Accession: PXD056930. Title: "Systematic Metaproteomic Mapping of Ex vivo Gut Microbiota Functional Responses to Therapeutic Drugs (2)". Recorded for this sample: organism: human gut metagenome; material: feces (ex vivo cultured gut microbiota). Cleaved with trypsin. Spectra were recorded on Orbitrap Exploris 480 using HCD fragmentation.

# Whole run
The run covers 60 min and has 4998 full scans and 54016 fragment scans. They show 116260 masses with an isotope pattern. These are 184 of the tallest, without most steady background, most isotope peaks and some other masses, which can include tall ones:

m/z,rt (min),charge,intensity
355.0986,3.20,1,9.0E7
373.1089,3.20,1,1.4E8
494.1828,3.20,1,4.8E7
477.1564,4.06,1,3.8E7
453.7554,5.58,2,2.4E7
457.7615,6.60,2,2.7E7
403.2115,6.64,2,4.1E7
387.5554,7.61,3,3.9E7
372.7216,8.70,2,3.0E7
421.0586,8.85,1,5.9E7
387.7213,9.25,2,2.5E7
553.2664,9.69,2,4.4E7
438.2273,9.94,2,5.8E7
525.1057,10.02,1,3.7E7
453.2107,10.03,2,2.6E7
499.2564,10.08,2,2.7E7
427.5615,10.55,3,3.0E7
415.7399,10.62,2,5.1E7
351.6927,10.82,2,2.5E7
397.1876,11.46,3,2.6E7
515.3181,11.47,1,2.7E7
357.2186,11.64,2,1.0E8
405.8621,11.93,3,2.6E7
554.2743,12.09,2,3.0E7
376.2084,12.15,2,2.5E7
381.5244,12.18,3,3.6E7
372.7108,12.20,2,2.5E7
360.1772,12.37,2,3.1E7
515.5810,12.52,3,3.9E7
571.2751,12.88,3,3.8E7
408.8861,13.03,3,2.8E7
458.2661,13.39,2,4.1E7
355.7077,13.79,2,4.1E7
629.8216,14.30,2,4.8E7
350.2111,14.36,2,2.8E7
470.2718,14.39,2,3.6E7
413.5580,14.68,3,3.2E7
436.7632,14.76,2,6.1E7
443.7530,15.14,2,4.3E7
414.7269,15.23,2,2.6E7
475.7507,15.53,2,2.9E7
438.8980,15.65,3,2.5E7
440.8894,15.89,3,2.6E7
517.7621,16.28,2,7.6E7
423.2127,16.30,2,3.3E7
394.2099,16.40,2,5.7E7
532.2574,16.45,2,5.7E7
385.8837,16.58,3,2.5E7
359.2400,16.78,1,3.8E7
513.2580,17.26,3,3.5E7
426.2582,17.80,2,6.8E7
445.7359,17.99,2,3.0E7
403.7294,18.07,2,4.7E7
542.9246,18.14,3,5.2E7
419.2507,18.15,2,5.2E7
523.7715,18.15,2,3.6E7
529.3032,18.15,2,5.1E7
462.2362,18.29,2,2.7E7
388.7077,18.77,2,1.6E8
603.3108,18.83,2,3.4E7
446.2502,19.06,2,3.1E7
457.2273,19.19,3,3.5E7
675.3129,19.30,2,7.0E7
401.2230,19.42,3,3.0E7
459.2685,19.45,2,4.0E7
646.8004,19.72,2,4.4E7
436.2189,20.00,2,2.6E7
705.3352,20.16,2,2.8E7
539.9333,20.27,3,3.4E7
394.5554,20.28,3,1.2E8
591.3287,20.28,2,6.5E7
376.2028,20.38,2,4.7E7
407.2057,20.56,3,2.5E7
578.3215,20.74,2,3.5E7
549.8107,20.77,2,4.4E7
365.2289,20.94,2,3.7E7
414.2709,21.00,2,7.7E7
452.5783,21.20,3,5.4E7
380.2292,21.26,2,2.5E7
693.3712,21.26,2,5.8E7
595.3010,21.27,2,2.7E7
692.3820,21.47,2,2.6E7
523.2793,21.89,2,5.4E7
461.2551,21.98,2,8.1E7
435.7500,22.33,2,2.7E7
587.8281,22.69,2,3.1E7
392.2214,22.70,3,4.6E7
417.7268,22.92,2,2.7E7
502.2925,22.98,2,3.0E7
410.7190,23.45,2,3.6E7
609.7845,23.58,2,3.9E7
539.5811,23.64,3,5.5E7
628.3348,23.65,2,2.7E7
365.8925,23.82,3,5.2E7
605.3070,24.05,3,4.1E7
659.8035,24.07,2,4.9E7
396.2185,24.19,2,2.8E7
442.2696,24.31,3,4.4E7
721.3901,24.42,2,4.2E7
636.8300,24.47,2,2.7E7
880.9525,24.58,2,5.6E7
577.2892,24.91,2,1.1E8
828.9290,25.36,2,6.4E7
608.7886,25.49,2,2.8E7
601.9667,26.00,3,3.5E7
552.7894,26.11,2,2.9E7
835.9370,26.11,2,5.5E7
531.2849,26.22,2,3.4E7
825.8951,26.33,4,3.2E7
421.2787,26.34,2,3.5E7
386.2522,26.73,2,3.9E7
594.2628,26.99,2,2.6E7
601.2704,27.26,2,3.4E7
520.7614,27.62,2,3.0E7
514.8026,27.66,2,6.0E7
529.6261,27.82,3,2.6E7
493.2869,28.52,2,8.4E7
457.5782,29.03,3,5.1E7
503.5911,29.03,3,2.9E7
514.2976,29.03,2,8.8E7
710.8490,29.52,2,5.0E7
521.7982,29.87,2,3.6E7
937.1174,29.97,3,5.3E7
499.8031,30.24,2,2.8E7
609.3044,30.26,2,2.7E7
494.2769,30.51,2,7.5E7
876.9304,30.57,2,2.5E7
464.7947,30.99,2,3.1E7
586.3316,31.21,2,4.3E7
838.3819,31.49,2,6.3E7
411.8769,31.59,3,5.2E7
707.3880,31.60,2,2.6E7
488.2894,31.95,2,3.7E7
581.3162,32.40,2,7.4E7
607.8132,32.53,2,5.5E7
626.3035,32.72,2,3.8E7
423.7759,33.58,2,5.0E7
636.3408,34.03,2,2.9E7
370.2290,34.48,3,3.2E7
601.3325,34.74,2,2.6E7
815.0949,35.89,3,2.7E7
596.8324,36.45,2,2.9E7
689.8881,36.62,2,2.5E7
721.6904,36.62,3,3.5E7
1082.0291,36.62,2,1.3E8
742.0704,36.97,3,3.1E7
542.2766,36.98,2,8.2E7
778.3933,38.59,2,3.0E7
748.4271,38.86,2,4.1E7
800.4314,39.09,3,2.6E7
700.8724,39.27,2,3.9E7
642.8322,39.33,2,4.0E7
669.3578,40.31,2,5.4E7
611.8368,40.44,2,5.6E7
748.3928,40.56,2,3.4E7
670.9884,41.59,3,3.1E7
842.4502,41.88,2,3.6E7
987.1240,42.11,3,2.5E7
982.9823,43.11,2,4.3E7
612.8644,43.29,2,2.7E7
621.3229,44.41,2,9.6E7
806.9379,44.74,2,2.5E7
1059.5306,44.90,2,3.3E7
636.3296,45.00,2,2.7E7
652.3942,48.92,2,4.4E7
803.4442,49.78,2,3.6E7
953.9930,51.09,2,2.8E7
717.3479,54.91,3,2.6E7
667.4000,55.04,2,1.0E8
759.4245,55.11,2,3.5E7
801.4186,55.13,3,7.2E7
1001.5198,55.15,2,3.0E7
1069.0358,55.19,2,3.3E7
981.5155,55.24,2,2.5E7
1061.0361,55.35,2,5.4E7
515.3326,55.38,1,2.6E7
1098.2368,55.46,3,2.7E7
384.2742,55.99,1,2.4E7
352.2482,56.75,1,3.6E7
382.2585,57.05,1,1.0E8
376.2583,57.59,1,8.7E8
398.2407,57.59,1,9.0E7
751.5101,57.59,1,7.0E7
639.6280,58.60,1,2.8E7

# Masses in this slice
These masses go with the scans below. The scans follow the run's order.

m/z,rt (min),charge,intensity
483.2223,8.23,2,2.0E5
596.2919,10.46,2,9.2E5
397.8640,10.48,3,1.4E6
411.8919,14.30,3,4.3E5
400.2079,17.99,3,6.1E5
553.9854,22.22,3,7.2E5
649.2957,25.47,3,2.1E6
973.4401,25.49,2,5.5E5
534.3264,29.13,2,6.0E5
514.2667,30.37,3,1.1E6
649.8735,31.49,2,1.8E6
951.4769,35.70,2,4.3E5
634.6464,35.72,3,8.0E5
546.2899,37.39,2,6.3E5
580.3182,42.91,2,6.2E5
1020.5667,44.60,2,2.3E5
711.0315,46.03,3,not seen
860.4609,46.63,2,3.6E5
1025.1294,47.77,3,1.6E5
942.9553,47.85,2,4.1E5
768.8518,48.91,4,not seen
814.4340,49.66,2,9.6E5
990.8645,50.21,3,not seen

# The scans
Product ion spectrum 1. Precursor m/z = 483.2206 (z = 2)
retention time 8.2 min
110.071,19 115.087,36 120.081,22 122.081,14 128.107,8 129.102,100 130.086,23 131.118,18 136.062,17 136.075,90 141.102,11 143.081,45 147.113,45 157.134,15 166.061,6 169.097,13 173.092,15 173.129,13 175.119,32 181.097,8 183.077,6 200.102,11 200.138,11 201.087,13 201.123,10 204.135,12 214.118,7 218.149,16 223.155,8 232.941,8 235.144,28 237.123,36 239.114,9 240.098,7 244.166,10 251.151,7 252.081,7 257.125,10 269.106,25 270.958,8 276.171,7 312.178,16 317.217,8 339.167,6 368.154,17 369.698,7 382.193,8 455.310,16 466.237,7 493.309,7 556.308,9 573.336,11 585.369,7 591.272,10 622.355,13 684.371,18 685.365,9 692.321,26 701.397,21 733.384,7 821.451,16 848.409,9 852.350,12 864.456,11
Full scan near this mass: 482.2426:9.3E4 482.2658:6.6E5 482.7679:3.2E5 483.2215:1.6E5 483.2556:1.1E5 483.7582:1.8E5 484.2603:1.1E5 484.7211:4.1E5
Assignments:
175.12	y1 +R
591.27	y5
692.32	y6 +T
852.35	y7 +C[Carbamidomethyl]
Potential peptides:
1) LC[Carbamidomethyl]TTEADR (favoured, 75%)

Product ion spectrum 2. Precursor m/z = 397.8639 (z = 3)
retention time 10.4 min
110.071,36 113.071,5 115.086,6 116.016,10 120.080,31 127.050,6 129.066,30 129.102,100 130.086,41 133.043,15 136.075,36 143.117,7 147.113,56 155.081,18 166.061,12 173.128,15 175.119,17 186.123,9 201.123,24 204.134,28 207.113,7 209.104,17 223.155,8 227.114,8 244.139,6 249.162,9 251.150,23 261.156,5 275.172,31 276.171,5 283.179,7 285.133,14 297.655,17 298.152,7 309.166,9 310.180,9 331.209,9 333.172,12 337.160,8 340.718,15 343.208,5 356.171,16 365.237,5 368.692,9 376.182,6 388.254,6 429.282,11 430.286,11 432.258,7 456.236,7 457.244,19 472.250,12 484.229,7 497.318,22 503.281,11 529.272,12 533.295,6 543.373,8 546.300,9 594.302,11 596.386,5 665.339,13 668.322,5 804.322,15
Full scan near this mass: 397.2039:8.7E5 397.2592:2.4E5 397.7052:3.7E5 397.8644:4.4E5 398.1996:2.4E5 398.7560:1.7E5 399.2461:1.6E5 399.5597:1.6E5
Assignments:
147.11	y1 +K
204.13	y2 +G
275.17	y3 +A
388.25	y4 +I
503.28	y5 +D
244.14	b2 +SR
343.21	b3 +V
472.25	b4 +E
529.27	b5 +G
804.32	b7 +C[Carbamidomethyl]D
129.10	y1-18
130.09	y1-17
186.12	y2-18
227.11	b2-17
133.04	C(cam) immonium
Potential peptides:
1) SRVEGC[Carbamidomethyl]DIAGK (secure, 99%)
Probably co-isolated: GAAHFYK, 2+, precursor 397.20. Ions: b2 129.07, b4 337.16, y3 457.24, b5 484.23, y4 594.30, y5 665.34

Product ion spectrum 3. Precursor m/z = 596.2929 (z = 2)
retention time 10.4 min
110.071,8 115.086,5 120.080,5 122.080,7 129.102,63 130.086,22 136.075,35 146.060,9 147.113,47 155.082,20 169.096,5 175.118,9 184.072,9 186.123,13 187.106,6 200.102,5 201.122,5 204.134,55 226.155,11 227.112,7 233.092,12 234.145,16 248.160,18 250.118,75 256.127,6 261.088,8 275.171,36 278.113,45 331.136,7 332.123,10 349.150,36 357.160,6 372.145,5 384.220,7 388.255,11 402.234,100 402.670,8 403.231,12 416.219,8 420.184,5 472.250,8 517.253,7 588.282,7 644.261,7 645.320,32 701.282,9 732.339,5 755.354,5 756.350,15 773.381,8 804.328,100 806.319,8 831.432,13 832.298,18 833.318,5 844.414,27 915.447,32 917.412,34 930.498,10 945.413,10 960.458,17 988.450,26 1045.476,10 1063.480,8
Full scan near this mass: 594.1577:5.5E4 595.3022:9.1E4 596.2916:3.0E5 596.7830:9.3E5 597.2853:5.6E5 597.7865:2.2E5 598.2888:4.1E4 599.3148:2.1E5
Same neutral mass as scan 2, at another charge and at about the same time. The peaks in common include scan 2's b4, b7, y1, y2, y3 and y4.
Assignments:
147.11	y1 +K
204.13	y2 +G
275.17	y3 +A
388.26	y4 +I
472.25	b4
804.33	b7 +GC[Carbamidomethyl]D
402.67	b7^2
917.41	b8 +I
988.45	b9 +A
1045.48	b10 +G
129.10	y1-18
130.09	y1-17
186.12	y2-18
187.11	y2-17
227.11	b2-17
960.46	a9
Potential peptides:
1) SRVEGC[Carbamidomethyl]DIAGK (secure, 99%)

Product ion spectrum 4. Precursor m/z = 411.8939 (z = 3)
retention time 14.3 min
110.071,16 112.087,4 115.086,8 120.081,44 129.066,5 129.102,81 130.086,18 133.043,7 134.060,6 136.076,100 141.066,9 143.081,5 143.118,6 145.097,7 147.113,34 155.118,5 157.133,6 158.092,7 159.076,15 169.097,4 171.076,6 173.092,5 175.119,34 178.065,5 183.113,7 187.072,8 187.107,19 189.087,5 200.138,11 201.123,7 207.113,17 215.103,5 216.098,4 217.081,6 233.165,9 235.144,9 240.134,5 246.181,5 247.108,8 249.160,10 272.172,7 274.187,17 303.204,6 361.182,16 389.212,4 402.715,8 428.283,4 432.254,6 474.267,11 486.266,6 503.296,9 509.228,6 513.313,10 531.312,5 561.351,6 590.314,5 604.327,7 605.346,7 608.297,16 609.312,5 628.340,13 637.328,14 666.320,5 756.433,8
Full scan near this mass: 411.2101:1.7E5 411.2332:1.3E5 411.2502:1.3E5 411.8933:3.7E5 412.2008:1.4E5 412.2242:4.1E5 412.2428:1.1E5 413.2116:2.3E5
Assignments:
175.12	y1 +R
272.17	y2 +P
513.31	y4 +QL
628.34	y5 +D
756.43	y6 +K
486.27	y8^2 +SQ
361.18	b6^2
158.09	y1-17
235.14	a2
112.09	R-17 immonium
136.08	Y immonium
Potential peptides:
1) VYSQKDQLPR (probable, 90%)

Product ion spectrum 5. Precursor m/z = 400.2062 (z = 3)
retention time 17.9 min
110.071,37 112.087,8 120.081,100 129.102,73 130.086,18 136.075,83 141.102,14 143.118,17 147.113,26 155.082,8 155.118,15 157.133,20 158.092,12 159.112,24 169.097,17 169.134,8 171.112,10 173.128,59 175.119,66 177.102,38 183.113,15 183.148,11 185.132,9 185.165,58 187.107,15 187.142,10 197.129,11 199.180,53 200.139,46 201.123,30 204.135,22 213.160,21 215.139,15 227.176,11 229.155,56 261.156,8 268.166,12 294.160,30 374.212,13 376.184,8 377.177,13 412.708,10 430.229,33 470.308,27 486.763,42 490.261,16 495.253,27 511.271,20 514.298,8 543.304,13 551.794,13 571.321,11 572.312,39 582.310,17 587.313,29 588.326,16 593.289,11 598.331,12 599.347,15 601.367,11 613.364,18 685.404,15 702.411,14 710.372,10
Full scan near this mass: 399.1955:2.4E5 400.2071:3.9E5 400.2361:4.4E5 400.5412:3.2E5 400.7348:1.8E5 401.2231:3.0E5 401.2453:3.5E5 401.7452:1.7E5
Assignments:
175.12	y1 +R
374.21	y3 +QA
511.27	y4 +H
582.31	y5 +A
710.37	y6 +Q
412.71	y7^2 +N
158.09	y1-17
200.14	a2
110.07	H immonium
112.09	R-17 immonium
120.08	F immonium
Potential peptides:
1) NIFNQAHQAR (secure, 99%)

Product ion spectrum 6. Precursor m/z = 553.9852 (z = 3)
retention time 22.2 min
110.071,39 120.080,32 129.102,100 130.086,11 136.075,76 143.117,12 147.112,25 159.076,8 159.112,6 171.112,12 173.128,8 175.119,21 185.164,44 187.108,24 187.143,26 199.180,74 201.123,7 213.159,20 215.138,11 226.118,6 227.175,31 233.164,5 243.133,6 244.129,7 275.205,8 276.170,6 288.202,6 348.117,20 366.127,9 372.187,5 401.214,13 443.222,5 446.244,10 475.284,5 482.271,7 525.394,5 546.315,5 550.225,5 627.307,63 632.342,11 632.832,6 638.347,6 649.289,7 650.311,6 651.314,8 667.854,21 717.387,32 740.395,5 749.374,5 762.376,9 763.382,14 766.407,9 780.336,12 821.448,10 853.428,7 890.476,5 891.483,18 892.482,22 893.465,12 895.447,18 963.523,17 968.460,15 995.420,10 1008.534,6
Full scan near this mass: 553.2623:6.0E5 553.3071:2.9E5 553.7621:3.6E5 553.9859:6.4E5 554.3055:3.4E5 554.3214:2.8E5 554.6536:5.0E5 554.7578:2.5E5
Assignments:
147.11	y1 +K
275.21	y2 +K
821.45	y7
892.48	y8 +A
963.52	y9 +A
482.27	y9^2
546.32	y10^2 +K
632.34	y12^2 +GD
667.85	y13^2 +A
717.39	y14^2 +V
227.18	b2 +LI
129.10	y1-18
130.09	y1-17
199.18	a2
372.19	internal AGDK
120.08	F immonium
Potential peptides:
1) LIVAGDKAAAQEAFKK (secure, 99%)
Probably co-isolated: VLEQYAASVK, 2+, precursor 554.31. Ions: b2 213.16, y5 475.28, y6 638.35, y7 766.41, y8 895.45, y9 1008.53

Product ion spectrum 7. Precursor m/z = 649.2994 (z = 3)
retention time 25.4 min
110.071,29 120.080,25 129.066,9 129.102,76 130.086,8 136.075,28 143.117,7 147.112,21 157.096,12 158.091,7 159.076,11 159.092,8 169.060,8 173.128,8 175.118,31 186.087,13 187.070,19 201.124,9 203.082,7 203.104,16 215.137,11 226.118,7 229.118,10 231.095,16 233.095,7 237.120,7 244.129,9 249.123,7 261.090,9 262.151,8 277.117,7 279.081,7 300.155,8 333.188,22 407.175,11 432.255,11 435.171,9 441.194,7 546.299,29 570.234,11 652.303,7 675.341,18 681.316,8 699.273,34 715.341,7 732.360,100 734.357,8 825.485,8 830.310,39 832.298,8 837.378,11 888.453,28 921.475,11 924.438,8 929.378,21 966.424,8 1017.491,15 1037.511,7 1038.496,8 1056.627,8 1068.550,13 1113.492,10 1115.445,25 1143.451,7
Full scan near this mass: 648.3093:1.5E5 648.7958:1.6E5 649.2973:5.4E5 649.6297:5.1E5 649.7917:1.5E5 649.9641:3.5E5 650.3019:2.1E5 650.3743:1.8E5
Assignments:
175.12	y1 +R
262.15	y2 +S
333.19	y3 +A
432.26	y4 +V
546.30	y5 +N
675.34	y6 +E
732.36	y7 +G
888.45	y9 +GV
1017.49	y10 +E
203.08	b2 +AM
441.19	b4 +TH
570.23	b5 +E
699.27	b6 +E
830.31	b7 +M
929.38	b8 +V
1115.45	b10 +EG
158.09	y1-17
715.34	y7-17
129.10	internal GV-28
157.10	internal GV
159.08	internal AS
169.06	internal EG-18
187.07	internal EG
201.12	internal VE-28
229.12	internal VE
233.10	internal MT
261.09	internal EM
110.07	H immonium
Potential peptides:
1) AMTHEEMVEGVGENVASR (secure, 99%)

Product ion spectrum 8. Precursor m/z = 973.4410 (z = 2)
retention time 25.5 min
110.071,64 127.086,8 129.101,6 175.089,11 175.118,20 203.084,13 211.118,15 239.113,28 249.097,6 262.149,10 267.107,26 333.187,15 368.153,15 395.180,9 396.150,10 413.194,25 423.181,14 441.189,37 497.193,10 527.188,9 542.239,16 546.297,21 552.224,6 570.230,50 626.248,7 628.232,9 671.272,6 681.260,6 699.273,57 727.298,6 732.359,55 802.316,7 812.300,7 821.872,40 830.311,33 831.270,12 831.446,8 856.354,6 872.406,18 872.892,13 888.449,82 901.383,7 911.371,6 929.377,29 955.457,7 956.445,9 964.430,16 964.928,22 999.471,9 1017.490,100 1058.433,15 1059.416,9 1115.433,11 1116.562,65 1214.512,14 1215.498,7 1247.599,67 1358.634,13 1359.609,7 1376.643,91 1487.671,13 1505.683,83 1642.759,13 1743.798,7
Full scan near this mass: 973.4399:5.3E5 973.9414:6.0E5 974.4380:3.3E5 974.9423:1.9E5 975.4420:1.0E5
Same neutral mass as scan 7, at another charge and at about the same time. Shared peaks include that scan's b10, y1, y2, y3, y5, y7, y9 and y10.
Assignments:
175.12	y1 +R
262.15	y2 +S
333.19	y3 +A
546.30	y5 +NV
732.36	y7 +GE
888.45	y9 +GV
1017.49	y10 +E
1116.56	y11 +V
1247.60	y12 +M
1376.64	y13 +E
1505.68	y14 +E
1642.76	y15 +H
821.87	y15^2
1743.80	y16 +T
872.41	y16^2
203.08	b2 +AM
441.19	b4 +TH
570.23	b5 +E
699.27	b6 +E
830.31	b7 +M
929.38	b8 +V
1058.43	b9 +E
1115.43	b10 +G
1214.51	b11 +V
999.47	y10-18
1358.63	y13-18
1359.61	y13-17
1487.67	y14-18
423.18	b4-18
552.22	b5-18
681.26	b6-18
812.30	b7-18
911.37	b8-18
175.09	a2
413.19	a4
542.24	a5
802.32	a7
901.38	a8
964.43	prec-18^2
964.93	prec-17^2
211.12	internal TH-28
239.11	internal TH
249.10	internal HE-18
267.11	internal HE
368.15	internal THE
396.15	internal HEE
497.19	internal THEE
527.19	internal HEEM
110.07	H immonium
Potential peptides:
1) AMTHEEMVEGVGENVASR (secure, 99%)

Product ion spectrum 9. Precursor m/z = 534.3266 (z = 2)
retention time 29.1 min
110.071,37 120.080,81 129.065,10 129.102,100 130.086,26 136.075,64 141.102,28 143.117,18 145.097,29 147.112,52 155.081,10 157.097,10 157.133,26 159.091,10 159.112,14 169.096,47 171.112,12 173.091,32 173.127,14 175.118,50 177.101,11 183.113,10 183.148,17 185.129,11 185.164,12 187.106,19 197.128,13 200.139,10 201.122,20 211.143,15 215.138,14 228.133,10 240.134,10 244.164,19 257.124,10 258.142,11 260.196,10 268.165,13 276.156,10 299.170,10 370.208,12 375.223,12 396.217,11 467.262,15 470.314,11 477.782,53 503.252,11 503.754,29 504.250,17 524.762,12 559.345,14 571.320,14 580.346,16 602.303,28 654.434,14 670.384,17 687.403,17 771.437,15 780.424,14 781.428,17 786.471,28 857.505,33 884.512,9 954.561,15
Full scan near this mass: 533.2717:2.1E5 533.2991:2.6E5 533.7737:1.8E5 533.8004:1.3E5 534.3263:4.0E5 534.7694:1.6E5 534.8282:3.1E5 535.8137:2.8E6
Assignments:
147.11	y1 +K
276.16	y2 +E
375.22	y3 +V
559.35	y5 +AI
687.40	y6 +Q
786.47	y7 +V
857.51	y8 +A
954.56	y9 +P
477.78	y9^2
211.14	b2 +IP
580.35	b6
129.10	y1-18
130.09	y1-17
258.14	y2-18
670.38	y6-17
183.15	a2
268.17	internal PAV
299.17	internal AVQ
370.21	internal AVQA
467.26	internal PAVQA
Potential peptides:
1) IPAVQAIVEK (secure, 99%)

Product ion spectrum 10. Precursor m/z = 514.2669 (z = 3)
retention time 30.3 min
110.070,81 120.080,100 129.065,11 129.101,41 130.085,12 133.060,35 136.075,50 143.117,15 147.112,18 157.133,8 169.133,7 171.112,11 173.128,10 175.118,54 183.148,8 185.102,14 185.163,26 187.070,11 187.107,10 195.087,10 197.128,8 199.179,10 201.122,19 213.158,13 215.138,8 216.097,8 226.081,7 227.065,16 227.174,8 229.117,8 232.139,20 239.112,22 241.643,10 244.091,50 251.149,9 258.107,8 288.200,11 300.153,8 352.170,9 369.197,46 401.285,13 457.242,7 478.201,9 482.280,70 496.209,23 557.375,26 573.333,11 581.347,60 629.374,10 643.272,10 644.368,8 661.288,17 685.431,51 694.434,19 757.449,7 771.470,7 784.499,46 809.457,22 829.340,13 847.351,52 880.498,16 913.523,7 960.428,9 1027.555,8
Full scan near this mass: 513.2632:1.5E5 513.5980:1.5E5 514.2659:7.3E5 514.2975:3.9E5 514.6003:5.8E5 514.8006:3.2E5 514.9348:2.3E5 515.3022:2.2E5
Assignments:
175.12	y1 +R
232.14	y2 +G
369.20	y3 +H
185.10	y3^2
482.28	y4 +I
241.64	y4^2
581.35	y5 +V
694.43	y6 +I
809.46	y7 +D
880.50	y8 +A
1027.56	y9 +F
239.11	b2 +HT
661.29	b6
847.35	b8 +AD
960.43	b9 +I
352.17	y3-17
496.21	b5-18
643.27	b6-18
829.34	b8-18
185.16	internal IV-28
187.07	internal AD
195.09	internal HG
201.12	internal DI-28
213.16	internal IV
229.12	internal DI
251.15	internal IH
300.15	internal ADI
110.07	H immonium
120.08	F immonium
Potential peptides:
1) HTSSTFADIVIHGR (secure, 99%)

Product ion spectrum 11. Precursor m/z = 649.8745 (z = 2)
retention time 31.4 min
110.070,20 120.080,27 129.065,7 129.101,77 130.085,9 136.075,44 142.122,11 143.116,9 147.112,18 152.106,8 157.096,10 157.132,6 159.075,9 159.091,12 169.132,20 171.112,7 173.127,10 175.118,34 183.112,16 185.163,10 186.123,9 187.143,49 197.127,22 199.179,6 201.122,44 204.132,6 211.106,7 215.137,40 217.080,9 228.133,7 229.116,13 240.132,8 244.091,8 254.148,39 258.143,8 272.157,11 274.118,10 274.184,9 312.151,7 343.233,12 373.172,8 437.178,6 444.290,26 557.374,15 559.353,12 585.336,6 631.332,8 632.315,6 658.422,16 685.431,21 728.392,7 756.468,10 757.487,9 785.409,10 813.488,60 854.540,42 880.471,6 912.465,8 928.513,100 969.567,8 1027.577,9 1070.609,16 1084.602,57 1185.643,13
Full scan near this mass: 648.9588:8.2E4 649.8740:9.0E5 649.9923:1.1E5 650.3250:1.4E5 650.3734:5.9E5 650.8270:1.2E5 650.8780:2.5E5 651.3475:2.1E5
Assignments:
175.12	y1 +R
559.35	y5
658.42	y6 +V
757.49	y7 +V
854.54	y8 +P
969.57	y9 +D
1070.61	y10 +T
229.12	b2 +EV
211.11	b2-18
312.15	b3-18
201.12	a2
Potential peptides:
1) EVTDPVVVATIR (probable, 90%)

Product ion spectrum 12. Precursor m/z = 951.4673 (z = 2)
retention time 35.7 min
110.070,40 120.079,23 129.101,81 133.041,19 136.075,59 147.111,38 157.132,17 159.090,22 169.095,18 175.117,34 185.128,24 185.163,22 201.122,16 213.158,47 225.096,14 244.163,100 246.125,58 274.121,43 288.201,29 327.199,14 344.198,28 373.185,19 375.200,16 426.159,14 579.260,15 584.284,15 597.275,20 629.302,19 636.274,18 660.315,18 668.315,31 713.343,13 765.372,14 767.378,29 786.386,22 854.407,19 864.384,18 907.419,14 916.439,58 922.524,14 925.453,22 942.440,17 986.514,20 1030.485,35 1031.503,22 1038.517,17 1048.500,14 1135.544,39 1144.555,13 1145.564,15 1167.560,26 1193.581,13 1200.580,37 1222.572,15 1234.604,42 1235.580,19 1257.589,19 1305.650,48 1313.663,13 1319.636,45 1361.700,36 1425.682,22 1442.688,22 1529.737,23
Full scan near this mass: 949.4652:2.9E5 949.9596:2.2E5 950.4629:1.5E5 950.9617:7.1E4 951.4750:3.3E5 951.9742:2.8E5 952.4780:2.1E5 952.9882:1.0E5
Assignments:
147.11	y1 +K
244.16	y2 +P
375.20	y3 +M
636.27	y5 +TC[Carbamidomethyl]
864.38	y7 +EV
1048.50	y9 +AI
1135.54	y10 +S
1234.60	y11 +V
1305.65	y12 +A
1442.69	y13 +H
1529.74	y14 +S
765.37	y14^2
274.12	b2 +C[Carbamidomethyl]I
373.19	b3 +V
597.28	b5 +SH
668.32	b6 +A
767.38	b7 +V
854.41	b8 +S
925.45	b9 +A
1038.52	b10 +I
1167.56	b11 +E
584.28	b11^2
129.10	y1-18
1030.49	y9-18
1031.50	y9-17
1425.68	y13-17
713.34	y13-17^2
579.26	b5-18
907.42	b9-18
133.04	a1
246.13	a2
942.44	prec-18^2
157.13	internal AI-28
185.13	internal AI
185.16	internal IV-28
201.12	internal VT
213.16	internal IV
225.10	internal SH
110.07	H immonium
Potential peptides:
1) C[Carbamidomethyl]IVSHAVSAIEVTC[Carbamidomethyl]MPK (secure, 99%)

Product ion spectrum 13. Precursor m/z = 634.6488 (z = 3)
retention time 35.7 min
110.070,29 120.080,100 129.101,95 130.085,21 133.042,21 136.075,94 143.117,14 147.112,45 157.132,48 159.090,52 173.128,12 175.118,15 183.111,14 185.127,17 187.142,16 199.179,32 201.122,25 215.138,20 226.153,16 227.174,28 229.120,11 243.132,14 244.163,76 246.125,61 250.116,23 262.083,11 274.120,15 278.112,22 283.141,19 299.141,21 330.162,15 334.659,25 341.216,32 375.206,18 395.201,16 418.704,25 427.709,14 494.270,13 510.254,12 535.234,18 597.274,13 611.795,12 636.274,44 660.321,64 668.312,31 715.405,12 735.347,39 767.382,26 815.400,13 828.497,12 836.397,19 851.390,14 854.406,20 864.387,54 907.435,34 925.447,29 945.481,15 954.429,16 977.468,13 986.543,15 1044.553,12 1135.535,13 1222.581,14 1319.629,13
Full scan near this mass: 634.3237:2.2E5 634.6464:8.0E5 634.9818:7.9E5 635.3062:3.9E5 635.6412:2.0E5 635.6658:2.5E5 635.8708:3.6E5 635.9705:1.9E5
The same neutral mass as scan 12, in a different charge state and at about the same time. Shared peaks include scan 12's b8, b9, y1, y2, y3, y5, y7 and y10.
Assignments:
147.11	y1 +K
244.16	y2 +P
375.21	y3 +M
535.23	y4 +C[Carbamidomethyl]
636.27	y5 +T
735.35	y6 +V
864.39	y7 +E
977.47	y8 +I
1135.54	y10 +SA
274.12	b2 +C[Carbamidomethyl]I
597.27	b5 +VSH
299.14	b5^2
668.31	b6 +A
334.66	b6^2
767.38	b7 +V
854.41	b8 +S
427.71	b8^2
925.45	b9 +A
129.10	y1-18
130.09	y1-17
226.15	y2-18
836.40	b8-18
418.70	b8-18^2
907.44	b9-18
133.04	a1
246.13	a2
157.13	internal AI-28
173.13	internal VT-28
183.11	internal VT-18
185.13	internal AI
201.12	internal VT
215.14	internal IE-28
243.13	internal IE
262.08	internal TC[Carbamidomethyl]
330.16	internal EVT
395.20	internal VSHA
110.07	H immonium
Potential peptides:
1) C[Carbamidomethyl]IVSHAVSAIEVTC[Carbamidomethyl]MPK (secure, 99%)

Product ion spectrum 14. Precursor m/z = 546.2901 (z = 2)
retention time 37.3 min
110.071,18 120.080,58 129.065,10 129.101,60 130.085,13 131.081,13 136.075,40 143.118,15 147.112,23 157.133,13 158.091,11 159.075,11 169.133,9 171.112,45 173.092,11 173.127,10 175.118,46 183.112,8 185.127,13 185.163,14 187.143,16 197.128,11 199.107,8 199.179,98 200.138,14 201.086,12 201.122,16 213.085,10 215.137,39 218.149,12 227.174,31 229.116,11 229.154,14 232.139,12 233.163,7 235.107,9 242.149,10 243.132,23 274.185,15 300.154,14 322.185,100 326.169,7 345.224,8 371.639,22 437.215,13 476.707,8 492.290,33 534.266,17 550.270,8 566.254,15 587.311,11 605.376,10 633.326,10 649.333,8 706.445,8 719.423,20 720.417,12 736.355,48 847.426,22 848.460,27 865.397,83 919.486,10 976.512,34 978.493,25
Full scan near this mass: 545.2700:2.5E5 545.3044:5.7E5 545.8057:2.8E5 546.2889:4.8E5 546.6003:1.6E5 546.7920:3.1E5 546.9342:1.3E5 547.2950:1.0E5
Assignments:
175.12	y1 +R
322.19	y2 +F
437.22	y3 +D
566.25	y4 +E
736.36	y6 +GI
865.40	y7 +E
978.49	y8 +L
227.17	b2 +LL
158.09	y1-17
199.18	a2
300.15	internal LEG
120.08	F immonium
Potential peptides:
1) LLEGIEDFR (secure, 99%)

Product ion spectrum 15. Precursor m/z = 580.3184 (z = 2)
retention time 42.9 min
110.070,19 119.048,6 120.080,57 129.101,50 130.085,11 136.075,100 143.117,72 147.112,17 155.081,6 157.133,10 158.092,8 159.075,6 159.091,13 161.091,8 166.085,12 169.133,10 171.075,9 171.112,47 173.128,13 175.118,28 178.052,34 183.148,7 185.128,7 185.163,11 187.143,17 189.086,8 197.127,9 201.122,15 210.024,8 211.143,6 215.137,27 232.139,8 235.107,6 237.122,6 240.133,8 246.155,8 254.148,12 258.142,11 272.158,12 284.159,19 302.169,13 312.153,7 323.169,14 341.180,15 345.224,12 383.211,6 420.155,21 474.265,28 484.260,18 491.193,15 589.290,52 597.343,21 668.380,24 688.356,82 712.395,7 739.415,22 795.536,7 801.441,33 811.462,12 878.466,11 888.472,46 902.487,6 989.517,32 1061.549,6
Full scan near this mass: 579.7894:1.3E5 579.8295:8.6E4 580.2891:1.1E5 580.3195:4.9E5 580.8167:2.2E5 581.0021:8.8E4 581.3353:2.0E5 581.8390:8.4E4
Assignments:
175.12	y1 +R
232.14	y2 +G
345.22	y3 +L
474.27	y4 +E
589.29	y5 +D
688.36	y6 +V
801.44	y7 +L
888.47	y8 +S
989.52	y9 +T
171.11	b2 +GL
272.16	b3 +T
158.09	y1-17
254.15	b3-18
341.18	b4-18
143.12	a2
284.16	internal LTS-18
302.17	internal LTS
Potential peptides:
1) GLTSLVDELGR (secure, 99%)

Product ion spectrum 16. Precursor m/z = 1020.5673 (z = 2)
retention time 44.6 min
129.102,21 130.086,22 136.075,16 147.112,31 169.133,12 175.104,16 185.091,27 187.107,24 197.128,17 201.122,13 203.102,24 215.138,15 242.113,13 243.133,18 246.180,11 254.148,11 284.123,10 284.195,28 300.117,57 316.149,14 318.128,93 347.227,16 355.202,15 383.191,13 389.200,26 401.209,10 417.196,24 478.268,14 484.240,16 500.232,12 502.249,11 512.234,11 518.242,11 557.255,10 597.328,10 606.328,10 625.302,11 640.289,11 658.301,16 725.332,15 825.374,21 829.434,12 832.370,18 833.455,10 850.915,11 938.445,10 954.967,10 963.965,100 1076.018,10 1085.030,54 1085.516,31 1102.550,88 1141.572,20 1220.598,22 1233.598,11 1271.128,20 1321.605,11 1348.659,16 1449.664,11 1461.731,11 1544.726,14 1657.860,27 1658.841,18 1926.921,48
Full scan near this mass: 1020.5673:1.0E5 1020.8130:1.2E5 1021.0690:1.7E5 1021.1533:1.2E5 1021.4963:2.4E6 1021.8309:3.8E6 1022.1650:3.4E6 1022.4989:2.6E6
Assignments:
147.11	y1 +K
1348.66	y12
1461.73	y13 +I
1657.86	y15 +PV
829.43	y15^2
284.20	b3 +LGI
129.10	y1-18
130.09	y1-17
Potential peptides:
1) LGIVPVINENDTVVTSEIK (probable, 85%)

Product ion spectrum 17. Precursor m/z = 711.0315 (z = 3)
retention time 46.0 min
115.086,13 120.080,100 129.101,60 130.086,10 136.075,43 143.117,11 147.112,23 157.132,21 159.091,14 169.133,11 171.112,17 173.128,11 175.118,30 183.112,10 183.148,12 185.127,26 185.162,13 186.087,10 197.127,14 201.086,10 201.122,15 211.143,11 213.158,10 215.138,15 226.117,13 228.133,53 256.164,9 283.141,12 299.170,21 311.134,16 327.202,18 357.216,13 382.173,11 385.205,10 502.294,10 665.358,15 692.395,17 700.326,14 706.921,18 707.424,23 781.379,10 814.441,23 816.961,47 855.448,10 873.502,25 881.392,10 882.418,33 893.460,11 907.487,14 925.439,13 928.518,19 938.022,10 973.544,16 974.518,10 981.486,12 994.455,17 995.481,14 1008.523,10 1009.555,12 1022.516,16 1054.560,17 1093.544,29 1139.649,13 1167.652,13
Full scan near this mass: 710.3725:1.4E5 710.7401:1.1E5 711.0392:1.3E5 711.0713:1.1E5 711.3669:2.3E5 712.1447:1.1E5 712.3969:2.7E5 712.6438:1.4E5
Assignments:
175.12	y1 +R
502.29	y4 +VLD
665.36	y5 +Y
893.46	y7 +DI
1022.52	y8 +E
1093.54	y9 +A
357.22	b3 +KEV
700.33	b6 +PMD
925.44	b8 +PQ
136.08	Y immonium
Potential peptides:
1) KEVPMDPQLAEDIYVLDR (secure, 99%)

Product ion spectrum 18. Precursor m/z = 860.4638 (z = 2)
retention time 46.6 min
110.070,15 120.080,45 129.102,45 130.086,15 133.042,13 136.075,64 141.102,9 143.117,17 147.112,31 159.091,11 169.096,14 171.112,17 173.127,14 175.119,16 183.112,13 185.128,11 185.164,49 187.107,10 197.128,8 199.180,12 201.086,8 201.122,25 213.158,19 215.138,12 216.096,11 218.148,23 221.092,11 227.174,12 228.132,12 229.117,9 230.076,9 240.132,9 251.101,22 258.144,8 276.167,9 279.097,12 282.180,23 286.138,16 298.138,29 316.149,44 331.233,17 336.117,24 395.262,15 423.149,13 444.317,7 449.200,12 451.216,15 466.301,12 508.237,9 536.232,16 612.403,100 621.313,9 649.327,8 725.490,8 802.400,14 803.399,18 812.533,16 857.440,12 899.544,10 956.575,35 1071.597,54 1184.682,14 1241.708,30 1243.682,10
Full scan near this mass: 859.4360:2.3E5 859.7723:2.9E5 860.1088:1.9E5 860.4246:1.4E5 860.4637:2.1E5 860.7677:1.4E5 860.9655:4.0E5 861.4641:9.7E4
Assignments:
147.11	y1 +K
218.15	y2 +A
331.23	y3 +L
444.32	y4 +L
612.40	y6 +PA
725.49	y7 +I
899.54	y9 +SS
956.58	y10 +G
1071.60	y11 +D
1184.68	y12 +L
1241.71	y13 +G
201.12	b2 +LS
316.15	b3 +D
536.23	b5 +YG
129.10	y1-18
130.09	y1-17
183.11	b2-18
298.14	b3-18
173.13	a2
508.24	a5
141.10	internal PA-28
143.12	internal GL-28
169.10	internal PA
171.11	internal GL
185.13	internal AL
199.18	internal LL-28
221.09	internal YG
227.17	internal LL
229.12	internal LD
251.10	internal DY-28
279.10	internal DY
282.18	internal IPA
286.14	internal GLD
336.12	internal DYG
395.26	internal IPAL
423.15	internal SDYG
449.20	internal DYGL
466.30	internal PALLA
136.08	Y immonium
Potential peptides:
1) LSDYGLDGSSIPALLAK (secure, 99%)

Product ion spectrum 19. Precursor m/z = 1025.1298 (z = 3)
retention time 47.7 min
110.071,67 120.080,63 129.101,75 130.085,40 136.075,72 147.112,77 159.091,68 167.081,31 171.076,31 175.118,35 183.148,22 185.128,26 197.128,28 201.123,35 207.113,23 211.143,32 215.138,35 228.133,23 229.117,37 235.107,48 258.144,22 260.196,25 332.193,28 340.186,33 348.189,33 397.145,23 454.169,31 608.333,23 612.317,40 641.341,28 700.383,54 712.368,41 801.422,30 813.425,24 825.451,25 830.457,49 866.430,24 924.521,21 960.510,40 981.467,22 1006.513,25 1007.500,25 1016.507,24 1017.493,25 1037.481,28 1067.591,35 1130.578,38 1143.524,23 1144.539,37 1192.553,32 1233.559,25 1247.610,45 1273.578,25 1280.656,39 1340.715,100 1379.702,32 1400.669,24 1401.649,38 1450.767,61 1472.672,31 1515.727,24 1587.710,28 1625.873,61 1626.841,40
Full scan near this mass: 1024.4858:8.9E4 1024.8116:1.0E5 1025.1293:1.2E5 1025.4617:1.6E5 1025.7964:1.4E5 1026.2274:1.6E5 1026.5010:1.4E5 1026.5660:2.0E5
Assignments:
147.11	y1 +K
332.19	y3 +GQ
608.33	y5 +YL
1515.73	y14
397.15	b4
454.17	b5 +G
129.10	y1-18
130.09	y1-17
258.14	y2-17
228.13	internal GLG
348.19	internal SLF
110.07	H immonium
120.08	F immonium
136.08	Y immonium
159.09	W immonium
Potential peptides:
1) DSGHGPAWC[Carbamidomethyl]NSLFEDN[Deamidated]AEHGLGLYLGQK (uncertain, 45%)
2) DSGHGPAWC[Carbamidomethyl]N[Deamidated]SLFEDNAEHGLGLYLGQK (outside chance, 10%)

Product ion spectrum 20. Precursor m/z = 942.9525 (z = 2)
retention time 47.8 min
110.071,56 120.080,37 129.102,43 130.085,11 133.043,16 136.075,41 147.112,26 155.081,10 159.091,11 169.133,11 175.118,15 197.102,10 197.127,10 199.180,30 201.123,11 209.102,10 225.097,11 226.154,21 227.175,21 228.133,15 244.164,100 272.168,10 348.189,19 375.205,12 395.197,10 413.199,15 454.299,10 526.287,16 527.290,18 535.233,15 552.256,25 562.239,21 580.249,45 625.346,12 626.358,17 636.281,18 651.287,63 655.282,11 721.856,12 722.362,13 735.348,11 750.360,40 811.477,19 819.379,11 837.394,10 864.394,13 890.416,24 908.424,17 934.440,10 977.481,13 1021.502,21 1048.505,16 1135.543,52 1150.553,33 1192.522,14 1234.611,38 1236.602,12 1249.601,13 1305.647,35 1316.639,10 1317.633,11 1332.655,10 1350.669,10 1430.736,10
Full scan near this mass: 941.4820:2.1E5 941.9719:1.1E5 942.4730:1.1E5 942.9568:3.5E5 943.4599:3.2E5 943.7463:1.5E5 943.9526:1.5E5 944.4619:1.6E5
Relative to scan 12, this peptide measures about 17.03 Da lighter. The peaks in common include scan 12's y2, y3, y5, y7, y9, y10, y11 and y12. Moved by the same mass: scan 12's b5 to 580.25, b6 to 651.29, b7 to 750.36, b8 to 837.39, b9 to 908.42.
Assignments:
147.11	y1 +K
244.16	y2 +P
375.21	y3 +M
535.23	y4 +C[Carbamidomethyl]
636.28	y5 +T
735.35	y6 +V
864.39	y7 +E
977.48	y8 +I
1048.51	y9 +A
1135.54	y10 +S
1234.61	y11 +V
1305.65	y12 +A
721.86	y13^2 +H
580.25	b5
651.29	b6 +A
750.36	b7 +V
837.39	b8 +S
908.42	b9 +A
1021.50	b10 +I
1150.55	b11 +E
1249.60	b12 +V
1350.67	b13 +T
129.10	y1-18
130.09	y1-17
226.15	y2-18
562.24	b5-18
819.38	b8-18
890.42	b9-18
1332.66	b13-18
552.26	a5
722.36	a7
934.44	prec-17^2
197.10	internal SH-28
201.12	internal VT
209.10	internal HA
225.10	internal SH
110.07	H immonium
133.04	C(cam) immonium
Potential peptides:
1) C[Pyro-carbamidomethyl]IVSHAVSAIEVTC[Carbamidomethyl]MPK (favoured, 70%)

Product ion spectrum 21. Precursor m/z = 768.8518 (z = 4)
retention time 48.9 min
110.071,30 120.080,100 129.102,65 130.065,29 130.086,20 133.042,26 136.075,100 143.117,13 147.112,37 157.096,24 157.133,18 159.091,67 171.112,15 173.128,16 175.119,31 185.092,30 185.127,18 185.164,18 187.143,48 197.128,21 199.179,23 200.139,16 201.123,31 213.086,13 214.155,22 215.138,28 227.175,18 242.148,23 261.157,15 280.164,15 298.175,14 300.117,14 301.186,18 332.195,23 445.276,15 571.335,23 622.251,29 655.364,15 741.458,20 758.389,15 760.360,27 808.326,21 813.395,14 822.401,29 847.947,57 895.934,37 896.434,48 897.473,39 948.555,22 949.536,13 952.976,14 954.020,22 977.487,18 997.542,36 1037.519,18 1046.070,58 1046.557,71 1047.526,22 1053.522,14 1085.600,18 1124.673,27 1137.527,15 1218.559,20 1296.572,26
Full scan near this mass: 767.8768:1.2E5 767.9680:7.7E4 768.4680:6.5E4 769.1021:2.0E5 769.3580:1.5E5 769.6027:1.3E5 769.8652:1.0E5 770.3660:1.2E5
Assignments:
147.11	y1 +K
332.20	y3 +GQ
445.28	y4 +L
948.56	y9
1085.60	y10 +H
822.40	y15^2
895.93	y16^2 +F
622.25	b7
808.33	b8 +W
129.10	y1-18
130.09	y1-17
813.40	y15-18^2
110.07	H immonium
120.08	F immonium
133.04	C(cam) immonium
136.08	Y immonium
159.09	W immonium
896.43	y16^2+i
Potential peptides:
1) DSGHGPAWC[Carbamidomethyl]NSLFEDNAEHGLGLYLGQK (uncertain, 45%)
2) DSGHGPAWC[Carbamidomethyl]NSLFEDNAEHGLGLYIGQK (uncertain, 45%)

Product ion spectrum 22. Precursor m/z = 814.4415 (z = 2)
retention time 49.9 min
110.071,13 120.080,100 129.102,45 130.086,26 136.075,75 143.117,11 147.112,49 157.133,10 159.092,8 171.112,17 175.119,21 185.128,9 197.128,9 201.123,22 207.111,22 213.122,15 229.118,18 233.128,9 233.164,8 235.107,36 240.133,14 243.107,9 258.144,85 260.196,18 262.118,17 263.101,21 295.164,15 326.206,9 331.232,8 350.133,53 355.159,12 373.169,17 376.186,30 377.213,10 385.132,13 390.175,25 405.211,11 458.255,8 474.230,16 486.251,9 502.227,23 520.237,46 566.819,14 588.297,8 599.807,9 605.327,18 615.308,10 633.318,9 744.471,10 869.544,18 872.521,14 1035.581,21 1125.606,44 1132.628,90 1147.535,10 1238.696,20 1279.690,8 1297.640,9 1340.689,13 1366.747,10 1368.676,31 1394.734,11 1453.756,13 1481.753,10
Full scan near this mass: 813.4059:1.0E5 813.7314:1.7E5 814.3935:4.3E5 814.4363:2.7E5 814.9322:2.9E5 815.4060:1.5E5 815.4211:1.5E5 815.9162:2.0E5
Assignments:
147.11	y1 +K
260.20	y2 +I
331.23	y3 +A
1125.61	y11
1238.70	y12 +I
1366.75	y13 +Q
262.12	b2 +FN
390.18	b3 +Q
1297.64	b12
1368.68	b13 +A
1481.75	b14 +I
129.10	y1-18
130.09	y1-17
1453.76	a14
240.13	internal IGS-18
258.14	internal IGS
120.08	F immonium
Potential peptides:
1) FNQIGSLTETLAAIK plus a sodium ion in place of a proton (+21.982 Da), site not determined (uncertain, 40%)

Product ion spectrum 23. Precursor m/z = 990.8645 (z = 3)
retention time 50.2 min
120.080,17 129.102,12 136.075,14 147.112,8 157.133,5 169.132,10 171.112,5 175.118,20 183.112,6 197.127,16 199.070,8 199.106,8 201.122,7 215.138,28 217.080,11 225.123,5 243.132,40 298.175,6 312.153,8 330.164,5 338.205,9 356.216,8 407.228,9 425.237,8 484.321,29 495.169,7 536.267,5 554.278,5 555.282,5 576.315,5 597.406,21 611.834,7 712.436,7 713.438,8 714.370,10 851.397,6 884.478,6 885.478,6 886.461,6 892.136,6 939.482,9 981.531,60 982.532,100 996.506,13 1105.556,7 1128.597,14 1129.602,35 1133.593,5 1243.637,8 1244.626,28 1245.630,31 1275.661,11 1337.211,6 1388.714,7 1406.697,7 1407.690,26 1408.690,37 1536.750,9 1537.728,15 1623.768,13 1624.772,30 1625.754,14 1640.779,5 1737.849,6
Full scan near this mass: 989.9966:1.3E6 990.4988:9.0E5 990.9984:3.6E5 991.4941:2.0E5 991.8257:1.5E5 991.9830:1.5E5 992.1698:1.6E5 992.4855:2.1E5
Assignments:
147.11	y1 +K
1133.59	y10
1337.21	y26^2
197.13	b2 +VP
298.18	b3 +T
129.10	y1-18
169.13	a2
Potential peptides:
1) VPTPTGSTTILTAVVEGNVTKEQINAAMK (uncertain, 60%)
Probably co-isolated: ELLSEYDFPGDDIPVIR, 2+, precursor 989.50. Ions: y1 175.12, b2 243.13, b3 356.22, y4 484.32, y5 597.41, y6 712.44, y8 884.48, y9 981.53, y10 1128.60, y12 1406.70

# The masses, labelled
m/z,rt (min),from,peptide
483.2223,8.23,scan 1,LC[Carbamidomethyl]TTEADR (uncertain)
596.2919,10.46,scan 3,SRVEGC[Carbamidomethyl]DIAGK
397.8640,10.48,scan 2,SRVEGC[Carbamidomethyl]DIAGK
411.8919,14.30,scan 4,VYSQKDQLPR
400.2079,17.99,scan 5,NIFNQAHQAR
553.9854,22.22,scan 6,LIVAGDKAAAQEAFKK
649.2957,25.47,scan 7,AMTHEEMVEGVGENVASR
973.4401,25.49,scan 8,AMTHEEMVEGVGENVASR
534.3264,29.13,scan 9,IPAVQAIVEK
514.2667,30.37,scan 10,HTSSTFADIVIHGR
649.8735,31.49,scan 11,EVTDPVVVATIR
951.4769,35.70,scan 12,C[Carbamidomethyl]IVSHAVSAIEVTC[Carbamidomethyl]MPK
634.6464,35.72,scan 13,C[Carbamidomethyl]IVSHAVSAIEVTC[Carbamidomethyl]MPK
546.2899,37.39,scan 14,LLEGIEDFR
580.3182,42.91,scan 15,GLTSLVDELGR
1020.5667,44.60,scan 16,LGIVPVINENDTVVTSEIK
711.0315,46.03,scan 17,KEVPMDPQLAEDIYVLDR
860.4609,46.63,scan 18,LSDYGLDGSSIPALLAK
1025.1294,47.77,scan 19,DSGHGPAWC[Carbamidomethyl]NSLFEDN[Deamidated]AEHGLGLYLGQK (only a guess)
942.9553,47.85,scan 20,C[Pyro-carbamidomethyl]IVSHAVSAIEVTC[Carbamidomethyl]MPK (uncertain)
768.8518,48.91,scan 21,DSGHGPAWC[Carbamidomethyl]NSLFEDNAEHGLGLYLGQK (I or L uncertain)
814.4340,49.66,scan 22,FNQIGSLTETLAAIK with a sodium ion in place of a proton (+21.982 Da) (unlocalised) (only a guess)
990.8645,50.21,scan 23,VPTPTGSTTILTAVVEGNVTKEQINAAMK (uncertain)